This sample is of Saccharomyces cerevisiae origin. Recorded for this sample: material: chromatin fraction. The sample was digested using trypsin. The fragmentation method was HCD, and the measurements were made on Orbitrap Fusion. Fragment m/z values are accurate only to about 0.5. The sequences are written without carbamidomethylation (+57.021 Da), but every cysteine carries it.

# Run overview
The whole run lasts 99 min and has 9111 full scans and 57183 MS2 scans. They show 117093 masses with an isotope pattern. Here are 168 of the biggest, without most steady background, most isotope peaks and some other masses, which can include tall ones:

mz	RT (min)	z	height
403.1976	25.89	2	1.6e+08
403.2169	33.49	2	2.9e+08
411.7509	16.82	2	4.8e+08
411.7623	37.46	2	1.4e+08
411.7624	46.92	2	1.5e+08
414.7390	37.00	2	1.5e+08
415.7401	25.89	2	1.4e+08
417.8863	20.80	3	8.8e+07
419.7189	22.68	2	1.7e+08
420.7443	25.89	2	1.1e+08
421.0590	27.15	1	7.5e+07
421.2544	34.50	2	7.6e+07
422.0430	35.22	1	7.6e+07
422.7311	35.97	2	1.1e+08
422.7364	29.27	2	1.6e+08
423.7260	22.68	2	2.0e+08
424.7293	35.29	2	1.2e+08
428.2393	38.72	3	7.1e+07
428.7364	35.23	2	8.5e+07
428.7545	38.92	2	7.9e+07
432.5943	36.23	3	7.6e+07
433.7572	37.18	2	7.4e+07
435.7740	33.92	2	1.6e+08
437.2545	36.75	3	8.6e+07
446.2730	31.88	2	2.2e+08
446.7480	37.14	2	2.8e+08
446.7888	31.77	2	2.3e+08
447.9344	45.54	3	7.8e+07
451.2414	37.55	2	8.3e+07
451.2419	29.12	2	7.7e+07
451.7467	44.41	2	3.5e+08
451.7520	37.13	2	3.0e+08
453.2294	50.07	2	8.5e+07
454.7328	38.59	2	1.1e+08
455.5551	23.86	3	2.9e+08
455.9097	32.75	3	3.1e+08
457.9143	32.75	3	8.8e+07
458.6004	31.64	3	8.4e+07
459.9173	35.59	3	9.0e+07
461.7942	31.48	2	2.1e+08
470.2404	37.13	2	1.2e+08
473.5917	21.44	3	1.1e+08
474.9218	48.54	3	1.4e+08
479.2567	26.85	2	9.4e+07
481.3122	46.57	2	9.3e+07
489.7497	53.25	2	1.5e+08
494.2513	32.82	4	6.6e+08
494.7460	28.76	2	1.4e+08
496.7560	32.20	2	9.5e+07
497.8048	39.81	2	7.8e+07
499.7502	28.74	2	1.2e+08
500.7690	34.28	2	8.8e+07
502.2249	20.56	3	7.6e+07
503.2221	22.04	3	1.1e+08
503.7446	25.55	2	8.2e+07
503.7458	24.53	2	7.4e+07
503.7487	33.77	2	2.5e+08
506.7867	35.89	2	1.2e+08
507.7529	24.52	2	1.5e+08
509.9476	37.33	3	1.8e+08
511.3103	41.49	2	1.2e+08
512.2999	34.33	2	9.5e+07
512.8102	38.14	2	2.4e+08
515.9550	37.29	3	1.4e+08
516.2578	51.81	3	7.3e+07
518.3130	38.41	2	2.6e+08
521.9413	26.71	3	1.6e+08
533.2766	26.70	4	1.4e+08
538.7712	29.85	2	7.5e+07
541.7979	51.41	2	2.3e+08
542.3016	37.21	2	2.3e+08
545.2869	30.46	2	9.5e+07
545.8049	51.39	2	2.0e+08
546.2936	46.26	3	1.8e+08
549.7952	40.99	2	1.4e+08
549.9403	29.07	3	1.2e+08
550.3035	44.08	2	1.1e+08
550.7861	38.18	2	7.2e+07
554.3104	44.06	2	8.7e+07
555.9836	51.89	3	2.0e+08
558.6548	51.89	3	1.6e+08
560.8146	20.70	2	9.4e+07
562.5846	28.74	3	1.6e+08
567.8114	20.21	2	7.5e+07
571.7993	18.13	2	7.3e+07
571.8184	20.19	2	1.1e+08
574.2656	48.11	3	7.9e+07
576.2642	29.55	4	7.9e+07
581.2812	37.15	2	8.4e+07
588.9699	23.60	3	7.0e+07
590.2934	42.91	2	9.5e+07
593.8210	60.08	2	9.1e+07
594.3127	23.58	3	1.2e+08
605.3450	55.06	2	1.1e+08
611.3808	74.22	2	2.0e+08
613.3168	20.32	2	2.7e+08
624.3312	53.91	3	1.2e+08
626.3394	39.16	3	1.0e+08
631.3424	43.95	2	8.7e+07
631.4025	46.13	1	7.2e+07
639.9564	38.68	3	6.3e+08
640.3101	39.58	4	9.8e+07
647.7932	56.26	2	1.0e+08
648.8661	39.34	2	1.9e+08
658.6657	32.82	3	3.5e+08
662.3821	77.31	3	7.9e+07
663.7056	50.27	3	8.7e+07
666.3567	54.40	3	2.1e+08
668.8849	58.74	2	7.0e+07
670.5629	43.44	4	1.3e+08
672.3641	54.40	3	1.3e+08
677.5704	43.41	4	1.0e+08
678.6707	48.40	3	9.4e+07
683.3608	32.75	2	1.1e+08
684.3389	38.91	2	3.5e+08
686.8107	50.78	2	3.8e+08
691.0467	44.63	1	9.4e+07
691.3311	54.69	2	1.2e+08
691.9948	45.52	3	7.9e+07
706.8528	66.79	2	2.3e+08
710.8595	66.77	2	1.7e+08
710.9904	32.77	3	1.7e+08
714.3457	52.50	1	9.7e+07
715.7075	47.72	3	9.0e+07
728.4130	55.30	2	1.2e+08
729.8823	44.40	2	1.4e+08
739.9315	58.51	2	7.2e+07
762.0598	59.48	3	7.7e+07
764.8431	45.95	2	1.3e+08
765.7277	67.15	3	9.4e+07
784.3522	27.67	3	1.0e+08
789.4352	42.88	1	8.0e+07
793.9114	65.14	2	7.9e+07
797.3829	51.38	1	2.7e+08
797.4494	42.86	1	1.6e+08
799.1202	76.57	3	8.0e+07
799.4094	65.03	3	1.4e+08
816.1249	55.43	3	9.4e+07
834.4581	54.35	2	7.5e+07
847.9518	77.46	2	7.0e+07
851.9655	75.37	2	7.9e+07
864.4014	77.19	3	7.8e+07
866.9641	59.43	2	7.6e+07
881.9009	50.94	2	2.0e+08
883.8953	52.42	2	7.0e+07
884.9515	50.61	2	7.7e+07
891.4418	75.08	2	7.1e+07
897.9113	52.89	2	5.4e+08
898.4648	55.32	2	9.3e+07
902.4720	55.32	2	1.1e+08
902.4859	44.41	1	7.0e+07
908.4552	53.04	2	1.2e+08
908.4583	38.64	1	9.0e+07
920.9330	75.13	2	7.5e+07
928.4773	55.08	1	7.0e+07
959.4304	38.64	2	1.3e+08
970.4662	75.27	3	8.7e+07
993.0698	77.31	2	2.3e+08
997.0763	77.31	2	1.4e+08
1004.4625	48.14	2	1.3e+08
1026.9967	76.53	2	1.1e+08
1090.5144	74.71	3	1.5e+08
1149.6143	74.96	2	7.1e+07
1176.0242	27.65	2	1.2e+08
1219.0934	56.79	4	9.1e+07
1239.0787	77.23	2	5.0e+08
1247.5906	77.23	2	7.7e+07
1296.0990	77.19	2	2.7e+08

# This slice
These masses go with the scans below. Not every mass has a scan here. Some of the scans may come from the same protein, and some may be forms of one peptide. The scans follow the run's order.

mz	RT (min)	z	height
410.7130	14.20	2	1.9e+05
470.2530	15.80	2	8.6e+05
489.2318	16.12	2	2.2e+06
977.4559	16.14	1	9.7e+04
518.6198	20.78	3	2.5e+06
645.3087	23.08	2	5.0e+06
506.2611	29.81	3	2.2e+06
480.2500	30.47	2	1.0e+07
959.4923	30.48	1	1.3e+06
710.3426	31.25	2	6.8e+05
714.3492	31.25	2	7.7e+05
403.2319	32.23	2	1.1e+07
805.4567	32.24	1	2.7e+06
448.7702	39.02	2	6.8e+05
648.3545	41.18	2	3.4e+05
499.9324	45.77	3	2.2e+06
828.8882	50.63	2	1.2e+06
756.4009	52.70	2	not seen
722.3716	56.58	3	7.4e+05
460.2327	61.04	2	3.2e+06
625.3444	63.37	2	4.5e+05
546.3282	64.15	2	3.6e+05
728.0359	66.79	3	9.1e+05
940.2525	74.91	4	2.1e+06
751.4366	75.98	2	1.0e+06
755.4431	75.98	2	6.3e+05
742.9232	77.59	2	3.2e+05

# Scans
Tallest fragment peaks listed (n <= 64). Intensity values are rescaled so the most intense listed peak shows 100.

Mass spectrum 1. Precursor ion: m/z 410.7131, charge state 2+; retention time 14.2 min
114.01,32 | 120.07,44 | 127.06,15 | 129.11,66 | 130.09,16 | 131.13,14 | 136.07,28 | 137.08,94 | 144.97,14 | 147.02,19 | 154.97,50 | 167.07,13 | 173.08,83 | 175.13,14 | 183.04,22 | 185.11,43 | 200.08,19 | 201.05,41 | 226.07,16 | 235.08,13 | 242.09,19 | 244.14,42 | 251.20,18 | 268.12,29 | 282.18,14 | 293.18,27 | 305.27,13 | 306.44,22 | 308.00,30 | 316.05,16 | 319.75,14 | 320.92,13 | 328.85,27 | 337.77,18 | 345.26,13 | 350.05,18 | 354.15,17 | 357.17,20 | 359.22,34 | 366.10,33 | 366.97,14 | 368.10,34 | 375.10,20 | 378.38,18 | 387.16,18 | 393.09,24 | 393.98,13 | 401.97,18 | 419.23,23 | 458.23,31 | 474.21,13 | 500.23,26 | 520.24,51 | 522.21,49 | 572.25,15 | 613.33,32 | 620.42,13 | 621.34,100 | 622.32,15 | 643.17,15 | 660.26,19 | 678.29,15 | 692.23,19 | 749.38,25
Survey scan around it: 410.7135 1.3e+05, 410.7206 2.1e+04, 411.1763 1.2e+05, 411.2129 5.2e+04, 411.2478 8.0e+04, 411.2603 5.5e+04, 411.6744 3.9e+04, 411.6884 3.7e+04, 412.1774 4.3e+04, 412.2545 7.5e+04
Proposed peptide: unidentified

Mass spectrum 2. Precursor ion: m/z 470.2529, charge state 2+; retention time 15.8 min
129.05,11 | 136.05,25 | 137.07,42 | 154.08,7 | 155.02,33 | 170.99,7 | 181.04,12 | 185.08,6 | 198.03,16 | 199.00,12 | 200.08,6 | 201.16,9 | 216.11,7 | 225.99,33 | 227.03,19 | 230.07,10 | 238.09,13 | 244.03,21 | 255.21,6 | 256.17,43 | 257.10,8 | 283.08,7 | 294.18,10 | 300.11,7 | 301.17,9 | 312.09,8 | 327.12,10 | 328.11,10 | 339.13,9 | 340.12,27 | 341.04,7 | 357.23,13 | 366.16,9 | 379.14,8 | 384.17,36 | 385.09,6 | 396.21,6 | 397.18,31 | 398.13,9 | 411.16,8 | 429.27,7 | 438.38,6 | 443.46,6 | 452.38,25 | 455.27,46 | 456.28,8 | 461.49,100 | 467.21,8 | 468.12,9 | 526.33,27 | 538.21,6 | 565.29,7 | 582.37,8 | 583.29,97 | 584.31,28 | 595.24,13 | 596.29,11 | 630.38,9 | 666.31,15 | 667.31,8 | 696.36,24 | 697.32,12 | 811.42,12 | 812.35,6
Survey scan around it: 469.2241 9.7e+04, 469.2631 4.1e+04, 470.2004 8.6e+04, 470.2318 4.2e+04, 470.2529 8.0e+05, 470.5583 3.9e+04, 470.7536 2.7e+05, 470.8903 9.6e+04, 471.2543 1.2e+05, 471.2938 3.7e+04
Proposed peptide: QDLGAAGATK(+8.01)
Match confidence: 99%
Source protein: H/ACA ribonucleoprotein complex subunit NHP2 (NHP2, P32495)
Identified fragments: 461.49 -> precursor-H2O++, 583.29 -> y7, 455.27 -> y5, 256.17 -> y2, 137.07 -> y1-H2O, 384.17 -> y4, 155.02 -> y1, 225.99 -> b2-H2O, 397.18 -> b4-NH3, 584.31 -> y7 13C, 526.33 -> y6, 340.12 -> b3-NH3, 696.36 -> y8, 244.03 -> b2, 666.31 -> b8-H2O, 595.24 -> b7-H2O, 357.23 -> b3, 811.42 -> y9, 697.32 -> y8 13C, 327.12 -> y3, 468.12 -> b5-NH3, 398.13 -> b4-NH3 13C, 339.13 -> b3-H2O, 366.16 -> y4-H2O, 456.28 -> y5 13C, 467.21 -> b5-H2O, 216.11 -> a2, 565.29 -> y7-H2O, 538.21 -> b6-H2O, 396.21 -> b4-H2O, 385.09 -> y4 13C, 812.35 -> y9 13C

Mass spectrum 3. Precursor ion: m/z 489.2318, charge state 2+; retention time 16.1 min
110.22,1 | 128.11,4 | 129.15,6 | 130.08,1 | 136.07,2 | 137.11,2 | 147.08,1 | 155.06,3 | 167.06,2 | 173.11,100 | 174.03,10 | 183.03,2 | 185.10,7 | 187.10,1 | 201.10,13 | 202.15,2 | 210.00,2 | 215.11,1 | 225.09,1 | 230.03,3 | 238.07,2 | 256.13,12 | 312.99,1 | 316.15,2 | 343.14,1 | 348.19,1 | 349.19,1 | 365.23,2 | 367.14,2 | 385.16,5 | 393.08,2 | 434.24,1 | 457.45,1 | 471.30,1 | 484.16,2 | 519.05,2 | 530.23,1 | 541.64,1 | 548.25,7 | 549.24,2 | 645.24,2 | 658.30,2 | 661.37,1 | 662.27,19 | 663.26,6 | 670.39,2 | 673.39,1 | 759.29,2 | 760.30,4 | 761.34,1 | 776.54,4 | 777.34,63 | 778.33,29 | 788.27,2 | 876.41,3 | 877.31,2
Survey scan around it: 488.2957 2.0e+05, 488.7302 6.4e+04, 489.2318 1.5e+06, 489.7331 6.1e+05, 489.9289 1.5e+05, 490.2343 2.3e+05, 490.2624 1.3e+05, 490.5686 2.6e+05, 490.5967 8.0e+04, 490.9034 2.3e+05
Proposed peptide: TVDNYEAR(+10.01)
Match confidence: 99%
Source protein: H/ACA ribonucleoprotein complex subunit NHP2 (NHP2, P32495)
Identified fragments: 173.11 -> a2, 777.34 -> y6, 778.33 -> y6 13C, 662.27 -> y5, 201.10 -> b2, 256.13 -> y2, 185.10 -> y1, 548.25 -> y4, 663.26 -> y5 13C, 385.16 -> y3, 760.30 -> y6-NH3, 876.41 -> y7, 645.24 -> y5-NH3, 759.29 -> y6-H2O, 167.06 -> y1-H2O, 316.15 -> b3, 549.24 -> y4 13C, 877.31 -> y7 13C, 761.34 -> y6-NH3 13C

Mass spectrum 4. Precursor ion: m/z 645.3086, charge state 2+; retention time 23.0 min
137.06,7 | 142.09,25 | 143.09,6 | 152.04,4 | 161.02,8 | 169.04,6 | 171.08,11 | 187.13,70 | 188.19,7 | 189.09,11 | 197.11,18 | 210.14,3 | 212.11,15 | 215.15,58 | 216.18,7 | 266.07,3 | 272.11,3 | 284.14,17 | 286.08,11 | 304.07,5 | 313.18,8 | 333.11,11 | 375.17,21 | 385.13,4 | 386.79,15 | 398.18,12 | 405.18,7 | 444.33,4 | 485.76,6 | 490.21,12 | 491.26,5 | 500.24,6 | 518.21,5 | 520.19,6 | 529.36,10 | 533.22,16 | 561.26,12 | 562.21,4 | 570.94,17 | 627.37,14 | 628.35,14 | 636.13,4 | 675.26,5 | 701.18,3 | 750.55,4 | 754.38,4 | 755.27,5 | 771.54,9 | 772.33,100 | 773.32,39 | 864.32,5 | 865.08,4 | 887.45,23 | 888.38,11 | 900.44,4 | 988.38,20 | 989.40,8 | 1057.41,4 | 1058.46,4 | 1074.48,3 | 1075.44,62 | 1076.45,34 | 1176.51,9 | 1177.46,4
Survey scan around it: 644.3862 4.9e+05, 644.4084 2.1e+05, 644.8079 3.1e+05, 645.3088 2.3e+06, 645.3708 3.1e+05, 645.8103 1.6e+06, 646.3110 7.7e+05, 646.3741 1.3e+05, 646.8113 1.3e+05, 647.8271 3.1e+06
Proposed peptide: ITSTDPNADYGK(+8.01)
Match confidence: 99%
Source protein: Citrate synthase, mitochondrial (CIT1, P00890)
Identified fragments: 772.33 -> y7, 187.13 -> a2, 1075.44 -> y10, 215.15 -> b2, 773.32 -> y7 13C, 1076.45 -> y10 13C, 887.45 -> y8, 375.17 -> y3, 988.38 -> y9, 197.11 -> b2-H2O, 284.14 -> b3-H2O, 386.79 -> y7++, 212.11 -> y2, 561.26 -> y5, 490.21 -> y4, 888.38 -> y8 13C, 529.36 -> y10-H2O++, 1176.51 -> y11, 989.40 -> y9 13C, 137.06 -> y1-H2O, 500.24 -> b5-H2O, 675.26 -> y6, 518.21 -> b5, 491.26 -> y4 13C, 755.27 -> y7-NH3, 1177.46 -> y11 13C, 1057.41 -> y10-H2O, 385.13 -> b4-H2O, 444.33 -> y8++, 562.21 -> y5 13C, 754.38 -> y7-H2O

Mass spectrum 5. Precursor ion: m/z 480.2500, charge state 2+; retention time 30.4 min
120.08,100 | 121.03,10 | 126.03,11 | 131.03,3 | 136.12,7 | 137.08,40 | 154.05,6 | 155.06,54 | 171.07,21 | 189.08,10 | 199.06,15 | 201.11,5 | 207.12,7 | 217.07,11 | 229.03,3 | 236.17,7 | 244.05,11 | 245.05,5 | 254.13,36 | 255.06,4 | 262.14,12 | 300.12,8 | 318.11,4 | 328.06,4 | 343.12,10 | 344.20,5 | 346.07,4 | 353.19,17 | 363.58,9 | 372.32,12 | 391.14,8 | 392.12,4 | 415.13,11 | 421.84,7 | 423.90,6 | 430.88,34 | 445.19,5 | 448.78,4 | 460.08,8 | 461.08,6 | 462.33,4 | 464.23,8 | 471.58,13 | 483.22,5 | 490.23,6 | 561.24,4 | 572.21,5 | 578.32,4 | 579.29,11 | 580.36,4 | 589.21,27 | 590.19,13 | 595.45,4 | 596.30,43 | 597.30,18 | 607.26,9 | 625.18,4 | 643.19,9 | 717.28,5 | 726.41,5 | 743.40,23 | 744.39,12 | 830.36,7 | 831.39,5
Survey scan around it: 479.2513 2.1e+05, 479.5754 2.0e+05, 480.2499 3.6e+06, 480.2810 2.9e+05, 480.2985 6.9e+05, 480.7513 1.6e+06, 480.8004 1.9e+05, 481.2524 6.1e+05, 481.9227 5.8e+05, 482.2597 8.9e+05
Proposed peptide: ESFNEVVK(+8.01)
Match confidence: 99%
Source protein: H/ACA ribonucleoprotein complex subunit NHP2 (NHP2, P32495)
Identified fragments: 120.08 -> imm. F, 155.06 -> y1, 596.30 -> y5, 137.08 -> y1-H2O, 254.13 -> y2, 589.21 -> b5-H2O, 743.40 -> y6, 597.30 -> y5 13C, 353.19 -> y3, 199.06 -> b2-H2O, 372.32 -> y6++, 744.39 -> y6 13C, 579.29 -> y5-NH3, 217.07 -> b2, 189.08 -> a2, 607.26 -> b5, 464.23 -> y4-H2O, 460.08 -> b4-H2O, 830.36 -> y7, 236.17 -> y2-H2O, 726.41 -> y6-NH3, 578.32 -> y5-H2O, 346.07 -> b3-H2O, 580.36 -> y5-NH3 13C

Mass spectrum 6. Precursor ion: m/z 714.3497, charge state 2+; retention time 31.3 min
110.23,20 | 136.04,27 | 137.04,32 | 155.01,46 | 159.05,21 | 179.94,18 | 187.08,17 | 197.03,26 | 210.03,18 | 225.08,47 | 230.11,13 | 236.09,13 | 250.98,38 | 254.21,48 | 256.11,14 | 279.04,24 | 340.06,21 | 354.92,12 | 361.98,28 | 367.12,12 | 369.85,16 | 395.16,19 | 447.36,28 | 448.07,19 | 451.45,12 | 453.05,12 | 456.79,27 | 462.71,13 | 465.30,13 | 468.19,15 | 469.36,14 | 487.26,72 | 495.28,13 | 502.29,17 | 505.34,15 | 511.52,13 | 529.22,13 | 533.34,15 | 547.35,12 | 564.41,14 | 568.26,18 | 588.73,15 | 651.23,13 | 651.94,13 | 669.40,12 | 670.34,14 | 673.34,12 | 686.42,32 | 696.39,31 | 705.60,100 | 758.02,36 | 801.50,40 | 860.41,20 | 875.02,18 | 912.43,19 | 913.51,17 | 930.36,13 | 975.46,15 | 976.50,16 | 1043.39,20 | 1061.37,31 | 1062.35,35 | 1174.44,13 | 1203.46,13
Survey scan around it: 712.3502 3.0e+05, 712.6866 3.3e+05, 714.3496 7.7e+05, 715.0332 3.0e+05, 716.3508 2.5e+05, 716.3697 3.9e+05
Proposed peptide: HSDLDTSSSMIVK(+8.01)
Match confidence: 99%
Source protein: U3 small nucleolar RNA-associated protein 20 (UTP20, P35194)
Identified fragments: 705.60 -> precursor-H2O++, 254.21 -> y2, 225.08 -> b2, 155.01 -> y1, 137.04 -> y1-H2O, 1061.37 -> b10, 197.03 -> a2, 340.06 -> b3, 1043.39 -> b10-H2O, 860.41 -> y8, 568.26 -> b5 or y5-NH3, 975.46 -> y9, 1174.44 -> b11, 1203.46 -> y11, 236.09 -> y2-H2O, 930.36 -> b9, 651.23 -> b6-H2O, 453.05 -> b4, 367.12 -> y3

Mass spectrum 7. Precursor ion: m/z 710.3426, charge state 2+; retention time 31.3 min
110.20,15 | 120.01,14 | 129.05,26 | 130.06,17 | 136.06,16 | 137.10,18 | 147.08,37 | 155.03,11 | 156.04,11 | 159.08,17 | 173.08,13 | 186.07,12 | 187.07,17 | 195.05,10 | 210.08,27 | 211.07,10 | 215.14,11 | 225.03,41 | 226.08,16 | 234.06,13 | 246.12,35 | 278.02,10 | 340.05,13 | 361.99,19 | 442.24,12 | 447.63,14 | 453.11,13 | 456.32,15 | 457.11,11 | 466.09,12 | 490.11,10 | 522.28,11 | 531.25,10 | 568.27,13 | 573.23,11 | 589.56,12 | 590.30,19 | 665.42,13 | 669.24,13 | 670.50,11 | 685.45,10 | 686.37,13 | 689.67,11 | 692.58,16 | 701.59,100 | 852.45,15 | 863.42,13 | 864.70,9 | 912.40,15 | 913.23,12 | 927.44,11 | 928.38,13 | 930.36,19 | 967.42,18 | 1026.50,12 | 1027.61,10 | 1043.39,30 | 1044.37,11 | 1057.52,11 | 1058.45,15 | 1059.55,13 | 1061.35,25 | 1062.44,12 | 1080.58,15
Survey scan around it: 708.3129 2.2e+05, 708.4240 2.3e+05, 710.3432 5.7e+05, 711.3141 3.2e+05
Against scan 6, this peptide measures about 8.01 Da lighter. Recurring here: scan 6's b2, b3, b4, b9 and b10. Moved by the same mass: that scan's y1 to 147.08, y2 to 246.12, y8 to 852.45, y9 to 967.42.
Proposed peptide: HSDLDTSSSMIVK
Match confidence: 99%
Source protein: U3 small nucleolar RNA-associated protein 20 (UTP20, P35194)
Identified fragments: 701.59 -> precursor-H2O++, 225.03 -> b2, 147.08 -> y1, 246.12 -> y2, 1043.39 -> b10-H2O, 129.05 -> y1-H2O, 1061.35 -> b10, 930.36 -> b9, 967.42 -> y9, 912.40 -> b9-H2O, 852.45 -> y8, 1080.58 -> y10, 340.05 -> b3, 568.27 -> b5, 453.11 -> b4, 669.24 -> b6, 1062.44 -> b10 13C, 1044.37 -> b10-H2O 13C

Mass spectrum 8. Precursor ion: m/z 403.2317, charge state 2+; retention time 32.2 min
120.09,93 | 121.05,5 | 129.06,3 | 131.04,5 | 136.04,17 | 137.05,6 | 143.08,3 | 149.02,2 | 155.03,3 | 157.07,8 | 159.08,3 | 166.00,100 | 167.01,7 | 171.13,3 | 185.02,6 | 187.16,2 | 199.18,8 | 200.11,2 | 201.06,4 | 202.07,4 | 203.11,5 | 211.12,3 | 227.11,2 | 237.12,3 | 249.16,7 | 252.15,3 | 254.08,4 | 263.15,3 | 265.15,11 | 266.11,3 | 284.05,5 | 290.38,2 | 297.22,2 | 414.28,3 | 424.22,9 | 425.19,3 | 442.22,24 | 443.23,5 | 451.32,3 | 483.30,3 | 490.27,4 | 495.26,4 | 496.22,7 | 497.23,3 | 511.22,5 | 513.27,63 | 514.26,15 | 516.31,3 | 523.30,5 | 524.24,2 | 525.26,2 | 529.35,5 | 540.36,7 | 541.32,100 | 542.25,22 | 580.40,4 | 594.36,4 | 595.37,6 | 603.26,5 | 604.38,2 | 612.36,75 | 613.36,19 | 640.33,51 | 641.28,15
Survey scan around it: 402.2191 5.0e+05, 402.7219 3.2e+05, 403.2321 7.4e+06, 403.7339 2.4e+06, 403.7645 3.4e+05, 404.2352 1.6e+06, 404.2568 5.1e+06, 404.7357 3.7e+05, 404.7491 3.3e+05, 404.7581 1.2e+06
Proposed peptide: RPTSVVF
Match confidence: 98%
Source protein: H/ACA ribonucleoprotein complex subunit NHP2 (NHP2, P32495)
Identified fragments: 166.00 -> y1, 541.32 -> b5, 120.09 -> imm. F, 640.33 -> b6, 442.22 -> b4, 542.25 -> b5 13C, 641.28 -> b6 13C, 265.15 -> y2, 424.22 -> b4-H2O, 523.30 -> b5-H2O, 443.23 -> b4 13C, 254.08 -> b2, 451.32 -> y4, 237.12 -> b2-NH3, 129.06 -> a1

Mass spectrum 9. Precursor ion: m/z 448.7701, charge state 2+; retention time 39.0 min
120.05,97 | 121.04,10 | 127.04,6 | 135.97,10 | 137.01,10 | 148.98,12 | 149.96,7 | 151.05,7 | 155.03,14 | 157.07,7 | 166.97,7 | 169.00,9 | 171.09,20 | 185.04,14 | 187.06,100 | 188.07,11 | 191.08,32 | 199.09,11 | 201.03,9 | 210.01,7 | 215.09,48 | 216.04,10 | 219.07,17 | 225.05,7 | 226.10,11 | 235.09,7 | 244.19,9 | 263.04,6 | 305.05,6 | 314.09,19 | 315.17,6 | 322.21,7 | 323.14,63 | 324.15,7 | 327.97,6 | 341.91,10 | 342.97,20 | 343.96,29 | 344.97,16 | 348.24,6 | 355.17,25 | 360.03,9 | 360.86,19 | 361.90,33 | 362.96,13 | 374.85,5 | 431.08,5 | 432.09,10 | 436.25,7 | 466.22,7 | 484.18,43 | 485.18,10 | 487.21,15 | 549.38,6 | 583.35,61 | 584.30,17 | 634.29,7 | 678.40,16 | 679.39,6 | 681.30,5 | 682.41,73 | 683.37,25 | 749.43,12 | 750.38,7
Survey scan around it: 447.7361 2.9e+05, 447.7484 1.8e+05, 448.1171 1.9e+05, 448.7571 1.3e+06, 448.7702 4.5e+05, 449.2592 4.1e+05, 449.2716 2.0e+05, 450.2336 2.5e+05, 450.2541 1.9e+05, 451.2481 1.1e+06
Proposed peptide: FAEIIPAK(+8.01)
Match confidence: 99%
Source protein: Citrate synthase, mitochondrial (CIT1, P00890)
Identified fragments: 323.14 -> y3, 191.08 -> a2, 219.07 -> b2, 678.40 -> y6, 155.03 -> y1, 749.43 -> y7, 226.10 -> y2, 137.01 -> y1-H2O, 201.03 -> b2-H2O, 436.25 -> y4, 750.38 -> y7 13C, 348.24 -> b3, 679.39 -> y6 13C, 549.38 -> y5

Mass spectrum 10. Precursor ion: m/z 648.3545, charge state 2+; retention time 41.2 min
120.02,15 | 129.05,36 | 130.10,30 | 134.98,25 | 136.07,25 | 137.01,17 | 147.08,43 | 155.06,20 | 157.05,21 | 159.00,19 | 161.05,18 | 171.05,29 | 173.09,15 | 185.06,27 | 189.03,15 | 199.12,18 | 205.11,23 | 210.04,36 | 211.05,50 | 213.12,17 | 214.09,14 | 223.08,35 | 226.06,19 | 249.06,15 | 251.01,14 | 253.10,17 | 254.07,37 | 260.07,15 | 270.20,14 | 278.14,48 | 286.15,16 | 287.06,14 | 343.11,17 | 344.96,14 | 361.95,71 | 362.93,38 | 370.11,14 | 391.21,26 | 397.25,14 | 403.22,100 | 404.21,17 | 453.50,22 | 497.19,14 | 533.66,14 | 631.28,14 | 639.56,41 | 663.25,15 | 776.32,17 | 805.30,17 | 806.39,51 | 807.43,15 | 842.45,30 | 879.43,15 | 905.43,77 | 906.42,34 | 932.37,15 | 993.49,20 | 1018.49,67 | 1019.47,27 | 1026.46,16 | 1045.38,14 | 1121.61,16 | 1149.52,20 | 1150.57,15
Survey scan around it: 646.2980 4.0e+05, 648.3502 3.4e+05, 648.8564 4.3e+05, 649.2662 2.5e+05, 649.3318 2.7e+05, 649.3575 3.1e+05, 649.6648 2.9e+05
Proposed peptide: IRYETLELMK
Match confidence: 99%
Source protein: U3 small nucleolar RNA-associated protein 20 (UTP20, P35194)
Identified fragments: 905.43 -> b7, 1018.49 -> b8, 278.14 -> y2, 147.08 -> y1, 639.56 -> precursor-H2O++, 129.05 -> y1-H2O, 906.42 -> b7 13C, 1019.47 -> b8 13C, 391.21 -> y3, 136.07 -> imm. Y, 1149.52 -> b9, 253.10 -> b2-NH3, 776.32 -> b6, 1121.61 -> a9, 1026.46 -> y8, 260.07 -> y2-H2O, 1150.57 -> b9 13C, 663.25 -> b5, 270.20 -> b2

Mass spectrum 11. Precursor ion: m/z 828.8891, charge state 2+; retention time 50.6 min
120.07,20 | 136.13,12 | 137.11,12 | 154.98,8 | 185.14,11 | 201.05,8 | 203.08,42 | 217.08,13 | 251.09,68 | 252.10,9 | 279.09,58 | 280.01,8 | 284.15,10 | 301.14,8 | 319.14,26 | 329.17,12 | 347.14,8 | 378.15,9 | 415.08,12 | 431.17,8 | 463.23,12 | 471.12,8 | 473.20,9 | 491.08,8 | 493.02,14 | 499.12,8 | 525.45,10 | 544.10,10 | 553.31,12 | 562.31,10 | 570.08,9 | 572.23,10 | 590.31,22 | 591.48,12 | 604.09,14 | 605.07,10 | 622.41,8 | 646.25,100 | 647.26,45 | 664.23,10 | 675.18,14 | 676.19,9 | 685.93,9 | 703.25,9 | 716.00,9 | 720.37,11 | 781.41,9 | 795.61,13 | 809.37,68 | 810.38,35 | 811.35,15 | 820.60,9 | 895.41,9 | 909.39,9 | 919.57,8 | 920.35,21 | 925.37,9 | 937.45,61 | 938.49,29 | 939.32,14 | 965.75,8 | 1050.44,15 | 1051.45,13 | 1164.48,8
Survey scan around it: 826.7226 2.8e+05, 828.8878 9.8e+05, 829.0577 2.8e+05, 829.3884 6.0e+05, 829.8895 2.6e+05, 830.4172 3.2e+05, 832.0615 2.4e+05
Proposed peptide: FMVDNLQYPTESGR
Match confidence: 99%
Source protein: U3 small nucleolar RNA-associated protein 20 (UTP20, P35194)
Identified fragments: 646.25 -> y6, 251.09 -> a2, 809.37 -> y7, 937.45 -> y8, 279.09 -> b2, 647.26 -> y6 13C, 810.38 -> y7 13C, 938.49 -> y8 13C, 319.14 -> y3, 920.35 -> y8-NH3, 1050.44 -> y9, 136.13 -> imm. Y, 720.37 -> b6, 378.15 -> b3, 703.25 -> b6-NH3, 1164.48 -> y10, 301.14 -> y3-H2O, 431.17 -> y4-NH3

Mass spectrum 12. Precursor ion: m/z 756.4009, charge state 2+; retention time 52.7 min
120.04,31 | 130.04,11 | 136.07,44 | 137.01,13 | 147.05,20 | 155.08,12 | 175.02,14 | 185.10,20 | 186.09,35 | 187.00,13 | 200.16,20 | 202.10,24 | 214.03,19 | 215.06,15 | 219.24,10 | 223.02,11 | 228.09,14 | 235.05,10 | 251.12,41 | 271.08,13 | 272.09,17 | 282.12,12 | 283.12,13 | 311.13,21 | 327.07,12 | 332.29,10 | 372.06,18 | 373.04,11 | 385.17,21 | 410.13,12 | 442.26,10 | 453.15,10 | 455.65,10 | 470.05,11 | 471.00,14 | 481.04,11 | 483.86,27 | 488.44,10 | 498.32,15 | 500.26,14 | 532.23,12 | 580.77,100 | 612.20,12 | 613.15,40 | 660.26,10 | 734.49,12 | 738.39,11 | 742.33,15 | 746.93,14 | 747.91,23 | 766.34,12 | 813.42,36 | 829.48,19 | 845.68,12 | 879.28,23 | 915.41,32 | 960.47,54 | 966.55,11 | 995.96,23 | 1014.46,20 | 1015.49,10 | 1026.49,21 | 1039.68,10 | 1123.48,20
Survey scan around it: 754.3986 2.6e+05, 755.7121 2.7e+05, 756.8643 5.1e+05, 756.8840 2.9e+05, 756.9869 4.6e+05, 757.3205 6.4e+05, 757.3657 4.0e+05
Proposed peptide: NVGNIVGTDSLWTK(+8.01)
Match confidence: 99%
Source protein: Phospholipase D1 (SPO14, P36126)
Identified fragments: 186.09 -> a2, 915.41 -> y8, 385.17 -> b4, 1014.46 -> y9, 214.03 -> b2, 498.32 -> b5, 271.08 -> b3, 155.08 -> y1, 738.39 -> b8-NH3, 481.04 -> b5-NH3, 1015.49 -> y9 13C, 442.26 -> y3

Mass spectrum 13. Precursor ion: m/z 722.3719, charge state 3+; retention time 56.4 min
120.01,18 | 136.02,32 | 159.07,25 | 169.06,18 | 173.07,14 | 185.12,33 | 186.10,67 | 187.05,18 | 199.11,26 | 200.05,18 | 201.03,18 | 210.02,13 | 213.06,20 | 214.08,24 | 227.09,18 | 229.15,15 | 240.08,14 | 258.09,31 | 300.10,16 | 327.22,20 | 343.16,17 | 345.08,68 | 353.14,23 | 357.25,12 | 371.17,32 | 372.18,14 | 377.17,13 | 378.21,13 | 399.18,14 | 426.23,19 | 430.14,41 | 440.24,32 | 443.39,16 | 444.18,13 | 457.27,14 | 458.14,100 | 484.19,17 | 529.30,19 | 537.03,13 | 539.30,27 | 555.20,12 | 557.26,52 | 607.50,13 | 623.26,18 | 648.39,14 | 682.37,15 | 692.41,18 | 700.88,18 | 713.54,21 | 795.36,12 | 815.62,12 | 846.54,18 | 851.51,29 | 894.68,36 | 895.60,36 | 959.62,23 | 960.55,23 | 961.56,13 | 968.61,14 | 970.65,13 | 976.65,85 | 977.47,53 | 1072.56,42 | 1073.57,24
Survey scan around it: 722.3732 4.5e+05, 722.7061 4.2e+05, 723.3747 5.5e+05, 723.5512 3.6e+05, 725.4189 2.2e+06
Proposed peptide: NVYSATELHDHLMVLLGSR(+10.01)
Match confidence: 30%
Source protein: U3 small nucleolar RNA-associated protein 20 (UTP20, P35194), if the peptide is right
Identified fragments: 976.65 -> y17++, 186.10 -> a2, 430.14 -> y11+++, 894.68 -> y16++, 185.12 -> y1, 136.02 -> imm. Y, 851.51 -> y15++, 214.08 -> b2, 700.88 -> y12++, 377.17 -> b3, 555.20 -> y5

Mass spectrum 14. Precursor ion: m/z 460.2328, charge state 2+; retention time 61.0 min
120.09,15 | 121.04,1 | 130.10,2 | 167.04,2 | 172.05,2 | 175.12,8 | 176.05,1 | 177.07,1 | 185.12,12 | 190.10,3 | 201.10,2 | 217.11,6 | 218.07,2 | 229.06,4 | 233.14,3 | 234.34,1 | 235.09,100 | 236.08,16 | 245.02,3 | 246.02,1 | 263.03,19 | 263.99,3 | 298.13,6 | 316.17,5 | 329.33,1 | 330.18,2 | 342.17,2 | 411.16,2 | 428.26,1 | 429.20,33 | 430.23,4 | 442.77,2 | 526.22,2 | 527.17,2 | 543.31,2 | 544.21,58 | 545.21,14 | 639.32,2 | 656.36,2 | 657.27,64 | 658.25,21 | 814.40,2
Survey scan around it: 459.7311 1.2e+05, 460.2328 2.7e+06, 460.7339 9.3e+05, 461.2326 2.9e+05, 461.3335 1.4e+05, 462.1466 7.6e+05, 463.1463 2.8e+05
Proposed peptide: DFIDLMR(+10.01)
Match confidence: 99%
Source protein: Citrate synthase, mitochondrial (CIT1, P00890)
Identified fragments: 235.09 -> a2, 657.27 -> y5, 544.21 -> y4, 429.20 -> y3, 658.25 -> y5 13C, 263.03 -> b2, 120.09 -> imm. F, 545.21 -> y4 13C, 185.12 -> y1, 298.13 -> y2-H2O, 316.17 -> y2, 430.23 -> y3 13C, 245.02 -> b2-H2O, 411.16 -> y3-H2O, 167.04 -> y1-H2O, 526.22 -> y4-H2O

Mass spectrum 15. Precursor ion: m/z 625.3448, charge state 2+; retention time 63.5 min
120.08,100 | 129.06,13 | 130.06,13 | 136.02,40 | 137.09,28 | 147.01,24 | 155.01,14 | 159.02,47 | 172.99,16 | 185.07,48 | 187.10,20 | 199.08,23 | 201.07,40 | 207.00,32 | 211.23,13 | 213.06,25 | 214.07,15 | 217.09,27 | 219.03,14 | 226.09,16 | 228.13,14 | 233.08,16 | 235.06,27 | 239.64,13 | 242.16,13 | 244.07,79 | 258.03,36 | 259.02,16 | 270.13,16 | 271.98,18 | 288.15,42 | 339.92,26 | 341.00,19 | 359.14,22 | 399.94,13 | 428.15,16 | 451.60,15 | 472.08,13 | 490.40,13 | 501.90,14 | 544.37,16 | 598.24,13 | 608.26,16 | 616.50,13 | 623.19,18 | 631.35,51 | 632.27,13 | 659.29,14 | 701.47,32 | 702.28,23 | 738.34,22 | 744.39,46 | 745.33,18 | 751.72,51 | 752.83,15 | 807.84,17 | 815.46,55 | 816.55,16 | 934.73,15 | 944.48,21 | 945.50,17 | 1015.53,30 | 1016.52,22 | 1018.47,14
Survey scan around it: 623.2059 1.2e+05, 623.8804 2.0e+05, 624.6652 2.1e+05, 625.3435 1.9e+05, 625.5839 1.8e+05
Proposed peptide: FSAEALSFLVR(+10.01)
Match confidence: 99%
Source protein: U3 small nucleolar RNA-associated protein 20 (UTP20, P35194)
Identified fragments: 815.46 -> y7, 631.35 -> y5, 185.07 -> y1, 744.39 -> y6, 288.15 -> b3-H2O, 207.00 -> a2, 1015.53 -> y9, 217.09 -> b2-H2O, 235.06 -> b2, 1016.52 -> y9 13C, 944.48 -> y8, 745.33 -> y6 13C, 544.37 -> y4, 816.55 -> y7 13C, 632.27 -> y5 13C, 616.50 -> precursor-H2O++

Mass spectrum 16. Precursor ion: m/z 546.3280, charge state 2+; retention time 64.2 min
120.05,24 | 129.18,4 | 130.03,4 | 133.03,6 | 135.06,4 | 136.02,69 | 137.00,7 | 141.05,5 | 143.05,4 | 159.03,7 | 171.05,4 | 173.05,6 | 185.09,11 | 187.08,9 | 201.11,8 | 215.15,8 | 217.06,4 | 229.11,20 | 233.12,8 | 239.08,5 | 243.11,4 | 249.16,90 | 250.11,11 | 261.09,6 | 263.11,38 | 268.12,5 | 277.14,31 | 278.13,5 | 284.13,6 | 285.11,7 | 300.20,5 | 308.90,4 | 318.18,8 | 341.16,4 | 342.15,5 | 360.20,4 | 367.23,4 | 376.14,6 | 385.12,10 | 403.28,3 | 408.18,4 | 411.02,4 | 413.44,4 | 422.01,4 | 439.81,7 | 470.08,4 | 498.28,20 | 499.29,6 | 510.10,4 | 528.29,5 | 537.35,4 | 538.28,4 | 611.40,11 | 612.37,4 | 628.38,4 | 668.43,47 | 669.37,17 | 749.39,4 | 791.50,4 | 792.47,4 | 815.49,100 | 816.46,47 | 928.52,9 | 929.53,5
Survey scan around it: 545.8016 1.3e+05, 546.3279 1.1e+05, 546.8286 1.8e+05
Proposed peptide: YLFGLLTVR(+10.01)
Match confidence: 99%
Source protein: U3 small nucleolar RNA-associated protein 20 (UTP20, P35194)
Identified fragments: 815.49 -> y7, 249.16 -> a2, 816.46 -> y7 13C, 668.43 -> y6, 277.14 -> b2, 120.05 -> imm. F, 498.28 -> y4, 669.37 -> y6 13C, 185.09 -> y1, 611.40 -> y5, 385.12 -> y3, 928.52 -> y8, 284.13 -> y2, 499.29 -> y4 13C, 929.53 -> y8 13C, 408.18 -> y7++, 367.23 -> y3-H2O, 612.37 -> y5 13C

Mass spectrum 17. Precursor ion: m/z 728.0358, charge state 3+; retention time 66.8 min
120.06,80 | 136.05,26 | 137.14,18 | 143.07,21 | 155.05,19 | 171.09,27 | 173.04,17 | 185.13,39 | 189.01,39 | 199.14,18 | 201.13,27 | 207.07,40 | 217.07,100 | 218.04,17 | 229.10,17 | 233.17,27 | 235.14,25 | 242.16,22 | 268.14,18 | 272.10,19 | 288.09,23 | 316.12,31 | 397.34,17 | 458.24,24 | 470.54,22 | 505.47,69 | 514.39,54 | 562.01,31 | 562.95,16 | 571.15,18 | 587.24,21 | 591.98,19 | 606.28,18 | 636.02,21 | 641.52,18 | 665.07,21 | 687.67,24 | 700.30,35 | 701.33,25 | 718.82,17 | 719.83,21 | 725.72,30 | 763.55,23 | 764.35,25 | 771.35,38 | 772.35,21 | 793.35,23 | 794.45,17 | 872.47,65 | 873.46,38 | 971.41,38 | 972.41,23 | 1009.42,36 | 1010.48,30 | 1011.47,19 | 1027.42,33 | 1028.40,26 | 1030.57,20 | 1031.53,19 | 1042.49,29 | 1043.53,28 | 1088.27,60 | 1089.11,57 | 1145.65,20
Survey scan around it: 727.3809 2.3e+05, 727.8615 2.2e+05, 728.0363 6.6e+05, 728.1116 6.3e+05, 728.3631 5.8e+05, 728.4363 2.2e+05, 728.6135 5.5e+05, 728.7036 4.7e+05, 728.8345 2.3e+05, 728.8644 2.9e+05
Proposed peptide: DLHPMAQFSIAVTALESESK(+8.01)
Match confidence: 99%
Source protein: Citrate synthase, mitochondrial (CIT1, P00890) (or a close relative)
Identified fragments: 120.06 -> imm. F, 872.47 -> y8, 514.39 -> b9++, 971.41 -> y9, 771.35 -> y7, 873.46 -> y8 13C, 1009.42 -> b9-H2O, 700.30 -> y6, 1027.42 -> b9, 1010.48 -> b9-H2O 13C, 1042.49 -> y10, 201.13 -> a2, 1028.40 -> b9 13C, 458.24 -> y4, 972.41 -> y9 13C, 793.35 -> b7, 242.16 -> y2, 772.35 -> y7 13C, 587.24 -> y5, 155.05 -> y1, 606.28 -> b11++, 397.34 -> b7++, 229.10 -> b2

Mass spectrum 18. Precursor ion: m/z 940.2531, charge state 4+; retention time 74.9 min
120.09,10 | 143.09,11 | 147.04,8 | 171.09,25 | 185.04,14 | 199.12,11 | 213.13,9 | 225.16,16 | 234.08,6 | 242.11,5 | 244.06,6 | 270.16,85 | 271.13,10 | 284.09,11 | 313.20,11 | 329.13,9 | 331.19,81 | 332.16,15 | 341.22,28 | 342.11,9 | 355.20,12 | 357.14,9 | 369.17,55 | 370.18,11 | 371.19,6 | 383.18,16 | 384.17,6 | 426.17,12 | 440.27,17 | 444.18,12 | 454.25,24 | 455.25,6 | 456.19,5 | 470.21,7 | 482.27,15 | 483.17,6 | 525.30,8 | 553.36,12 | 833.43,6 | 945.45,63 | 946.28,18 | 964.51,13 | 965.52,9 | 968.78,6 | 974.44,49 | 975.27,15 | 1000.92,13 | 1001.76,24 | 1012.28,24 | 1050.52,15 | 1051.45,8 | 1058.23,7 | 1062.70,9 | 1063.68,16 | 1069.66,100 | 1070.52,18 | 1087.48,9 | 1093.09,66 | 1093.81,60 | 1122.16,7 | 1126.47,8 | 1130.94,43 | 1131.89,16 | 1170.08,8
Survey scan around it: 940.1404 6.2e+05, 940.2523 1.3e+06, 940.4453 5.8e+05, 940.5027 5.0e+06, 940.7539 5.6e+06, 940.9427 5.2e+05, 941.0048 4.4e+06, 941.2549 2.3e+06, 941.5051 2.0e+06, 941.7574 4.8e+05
Proposed peptide: GLVVIAGDISPADVISHIPVLCEDHSVPYIFIPSK
Match confidence: 99%
Source protein: H/ACA ribonucleoprotein complex subunit NHP2 (NHP2, P32495)
Identified fragments: 1069.66 -> y29+++, 270.16 -> b3, 331.19 -> y3, 1093.09 -> y30+++, 945.45 -> y25+++, 369.17 -> b4, 974.44 -> y26+++, 1130.94 -> y31+++, 341.22 -> a4, 171.09 -> b2, 1063.68 -> y9, 482.27 -> b5, 964.51 -> y8, 1000.92 -> y17++, 444.18 -> y4, 553.36 -> b6, 426.17 -> y4-H2O, 370.18 -> b4 13C, 313.20 -> y3-H2O, 143.09 -> a2, 120.09 -> imm. F, 965.52 -> y8 13C, 1126.47 -> y19++, 147.04 -> y1, 525.30 -> a6, 483.17 -> b5 13C, 234.08 -> y2, 242.11 -> a3

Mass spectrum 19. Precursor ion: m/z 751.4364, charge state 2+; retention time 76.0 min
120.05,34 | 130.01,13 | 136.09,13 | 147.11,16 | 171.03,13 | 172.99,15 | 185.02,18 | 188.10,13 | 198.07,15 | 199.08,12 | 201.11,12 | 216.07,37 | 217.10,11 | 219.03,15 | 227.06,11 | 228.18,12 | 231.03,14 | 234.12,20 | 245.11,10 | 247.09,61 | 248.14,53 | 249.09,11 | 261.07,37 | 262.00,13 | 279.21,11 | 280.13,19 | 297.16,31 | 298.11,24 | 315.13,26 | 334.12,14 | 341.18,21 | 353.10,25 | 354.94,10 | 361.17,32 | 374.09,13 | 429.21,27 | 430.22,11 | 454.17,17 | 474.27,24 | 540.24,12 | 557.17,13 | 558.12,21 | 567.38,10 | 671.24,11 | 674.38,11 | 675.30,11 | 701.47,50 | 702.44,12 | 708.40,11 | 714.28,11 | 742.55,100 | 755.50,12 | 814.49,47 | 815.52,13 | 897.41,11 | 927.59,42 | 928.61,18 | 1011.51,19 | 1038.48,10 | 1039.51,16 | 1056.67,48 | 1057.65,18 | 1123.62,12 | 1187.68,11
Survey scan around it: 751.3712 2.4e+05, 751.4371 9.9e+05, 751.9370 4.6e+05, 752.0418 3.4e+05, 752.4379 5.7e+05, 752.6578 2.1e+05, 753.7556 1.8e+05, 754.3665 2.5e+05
Proposed peptide: QSVMELINLIITK
Match confidence: 99%
Source protein: U3 small nucleolar RNA-associated protein 20 (UTP20, P35194)
Identified fragments: 742.55 -> precursor-H2O++, 248.14 -> y2, 701.47 -> y6, 1056.67 -> y9, 814.49 -> y7, 927.59 -> y8, 216.07 -> b2, 361.17 -> y3, 297.16 -> b3-H2O, 429.21 -> b4-NH3, 315.13 -> b3, 474.27 -> y4, 558.12 -> b5-NH3, 1011.51 -> b9-NH3, 1057.65 -> y9 13C, 928.61 -> y8 13C, 147.11 -> y1, 198.07 -> b2-H2O, 815.52 -> y7 13C, 188.10 -> a2, 557.17 -> b5-H2O, 130.01 -> y1-NH3, 702.44 -> y6 13C, 1123.62 -> b10-H2O, 897.41 -> b8-H2O, 1187.68 -> y10, 671.24 -> b6-NH3

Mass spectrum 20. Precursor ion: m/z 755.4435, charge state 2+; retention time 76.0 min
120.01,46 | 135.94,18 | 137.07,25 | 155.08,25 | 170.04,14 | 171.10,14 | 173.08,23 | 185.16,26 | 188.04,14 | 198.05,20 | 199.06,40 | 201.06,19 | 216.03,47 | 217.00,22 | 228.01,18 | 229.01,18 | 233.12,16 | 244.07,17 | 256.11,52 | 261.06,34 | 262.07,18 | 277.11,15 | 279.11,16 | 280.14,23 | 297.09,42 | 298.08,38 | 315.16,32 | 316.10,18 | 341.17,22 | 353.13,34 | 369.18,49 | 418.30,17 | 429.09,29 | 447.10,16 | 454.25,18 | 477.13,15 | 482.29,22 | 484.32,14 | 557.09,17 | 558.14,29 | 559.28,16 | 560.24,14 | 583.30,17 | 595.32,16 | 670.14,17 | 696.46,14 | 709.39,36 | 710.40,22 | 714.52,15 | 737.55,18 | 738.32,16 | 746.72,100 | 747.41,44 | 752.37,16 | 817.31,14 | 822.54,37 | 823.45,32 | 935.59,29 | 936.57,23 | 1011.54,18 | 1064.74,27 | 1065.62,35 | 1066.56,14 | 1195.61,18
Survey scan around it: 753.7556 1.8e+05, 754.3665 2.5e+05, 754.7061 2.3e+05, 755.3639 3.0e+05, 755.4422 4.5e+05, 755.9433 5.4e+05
Against scan 19, the neutral mass is about 8.01 Da heavier. Recurring here: that scan's b2 and b3. Moved by the same mass: scan 19's y1 to 155.08, y2 to 256.11, y3 to 369.18, y4 to 482.29, y6 to 709.39.
Proposed peptide: QSVMELINLIITK(+8.01)
Match confidence: 99%
Source protein: U3 small nucleolar RNA-associated protein 20 (UTP20, P35194)
Identified fragments: 746.72 -> precursor-H2O++, 256.11 -> y2, 369.18 -> y3, 216.03 -> b2, 747.41 -> precursor-NH3++, 297.09 -> b3-H2O, 199.06 -> b2-NH3, 822.54 -> y7, 709.39 -> y6, 315.16 -> b3, 429.09 -> b4-NH3, 935.59 -> y8, 558.14 -> b5-NH3, 1064.74 -> y9, 137.07 -> y1-H2O, 155.08 -> y1, 482.29 -> y4, 710.40 -> y6 13C, 198.05 -> b2-H2O, 1195.61 -> y10, 1011.54 -> b9-NH3, 595.32 -> y5, 188.04 -> a2

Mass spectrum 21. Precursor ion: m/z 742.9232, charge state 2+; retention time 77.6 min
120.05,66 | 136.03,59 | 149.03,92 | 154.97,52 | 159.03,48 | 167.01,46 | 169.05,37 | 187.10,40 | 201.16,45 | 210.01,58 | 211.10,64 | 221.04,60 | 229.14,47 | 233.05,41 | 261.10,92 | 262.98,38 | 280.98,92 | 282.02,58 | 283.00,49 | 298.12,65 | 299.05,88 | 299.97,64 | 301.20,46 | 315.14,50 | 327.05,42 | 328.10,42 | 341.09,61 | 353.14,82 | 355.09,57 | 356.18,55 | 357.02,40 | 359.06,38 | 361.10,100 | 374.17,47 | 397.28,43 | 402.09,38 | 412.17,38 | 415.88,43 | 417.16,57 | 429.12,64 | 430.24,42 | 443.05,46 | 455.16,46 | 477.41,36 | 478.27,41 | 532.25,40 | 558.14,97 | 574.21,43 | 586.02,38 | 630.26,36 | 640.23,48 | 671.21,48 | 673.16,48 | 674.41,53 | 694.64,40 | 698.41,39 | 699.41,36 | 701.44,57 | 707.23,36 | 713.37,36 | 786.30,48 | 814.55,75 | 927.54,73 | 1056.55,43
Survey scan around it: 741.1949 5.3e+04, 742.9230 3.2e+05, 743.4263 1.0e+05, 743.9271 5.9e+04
Compared with scan 19, this peptide measures about 17.03 Da lighter. Recurring here: that scan's y3, y6, y7, y8 and y9. Moved by the same mass: scan 19's b3 to 298.12.
Proposed peptide: (-17.03)-QSVMELINLIITK
Match confidence: 95%
Source protein: U3 small nucleolar RNA-associated protein 20 (UTP20, P35194)
Identified fragments: 361.10 -> y3, 558.14 -> b5, 814.55 -> y7, 927.54 -> y8, 298.12 -> b3, 429.12 -> b4, 701.44 -> y6, 671.21 -> b6, 1056.55 -> y9

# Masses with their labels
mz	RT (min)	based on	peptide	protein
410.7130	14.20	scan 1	not assigned	-
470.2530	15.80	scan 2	QDLGAAGATK(+8.01)	NHP2
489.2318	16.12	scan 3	TVDNYEAR(+10.01)	NHP2
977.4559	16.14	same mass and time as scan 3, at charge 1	TVDNYEAR(+10.01)	NHP2
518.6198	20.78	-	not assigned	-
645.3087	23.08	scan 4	ITSTDPNADYGK(+8.01)	CIT1
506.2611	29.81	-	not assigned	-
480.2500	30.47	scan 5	ESFNEVVK(+8.01)	NHP2
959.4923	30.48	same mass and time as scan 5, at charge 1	ESFNEVVK(+8.01)	NHP2
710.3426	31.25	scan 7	HSDLDTSSSMIVK	UTP20
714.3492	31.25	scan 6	HSDLDTSSSMIVK(+8.01)	UTP20
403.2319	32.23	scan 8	RPTSVVF	NHP2
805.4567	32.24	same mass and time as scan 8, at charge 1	RPTSVVF	NHP2
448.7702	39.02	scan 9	FAEIIPAK(+8.01)	CIT1
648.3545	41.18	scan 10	IRYETLELMK	UTP20
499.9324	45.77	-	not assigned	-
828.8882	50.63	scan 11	FMVDNLQYPTESGR	UTP20
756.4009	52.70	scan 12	NVGNIVGTDSLWTK(+8.01)	SPO14
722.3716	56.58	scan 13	NVYSATELHDHLMVLLGSR(+10.01) (only a guess)	UTP20, if the peptide is right
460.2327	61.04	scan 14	DFIDLMR(+10.01)	CIT1
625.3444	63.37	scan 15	FSAEALSFLVR(+10.01)	UTP20
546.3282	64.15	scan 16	YLFGLLTVR(+10.01)	UTP20
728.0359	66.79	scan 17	DLHPMAQFSIAVTALESESK(+8.01)	CIT1 (or a close relative)
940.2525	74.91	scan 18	GLVVIAGDISPADVISHIPVLCEDHSVPYIFIPSK	NHP2
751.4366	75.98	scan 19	QSVMELINLIITK	UTP20
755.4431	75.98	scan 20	QSVMELINLIITK(+8.01)	UTP20
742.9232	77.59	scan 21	(-17.03)-QSVMELINLIITK	UTP20

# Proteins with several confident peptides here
- Scans 2, 3, 5, 8 and 18: 5 peptides of H/ACA ribonucleoprotein complex subunit NHP2 (NHP2, P32495). These scans cover residues 16-23, 73-124 and 144-151 of its 156 residues.
- Scans 4, 9, 14 and 17: 4 peptides of Citrate synthase, mitochondrial (CIT1, P00890). These scans cover residues 49-56, 173-192, 238-249 and 261-267 of its 479 residues. 1 of the peptides could also come from a close relative.
- Scans 6, 7, 10, 11, 15, 16, 19, 20 and 21: 6 peptides of U3 small nucleolar RNA-associated protein 20 (UTP20, P35194). These scans cover residues 191-201, 596-605, 665-673, 1707-1719 and 2063-2089 of its 2493 residues. Scan 13 may belong here too.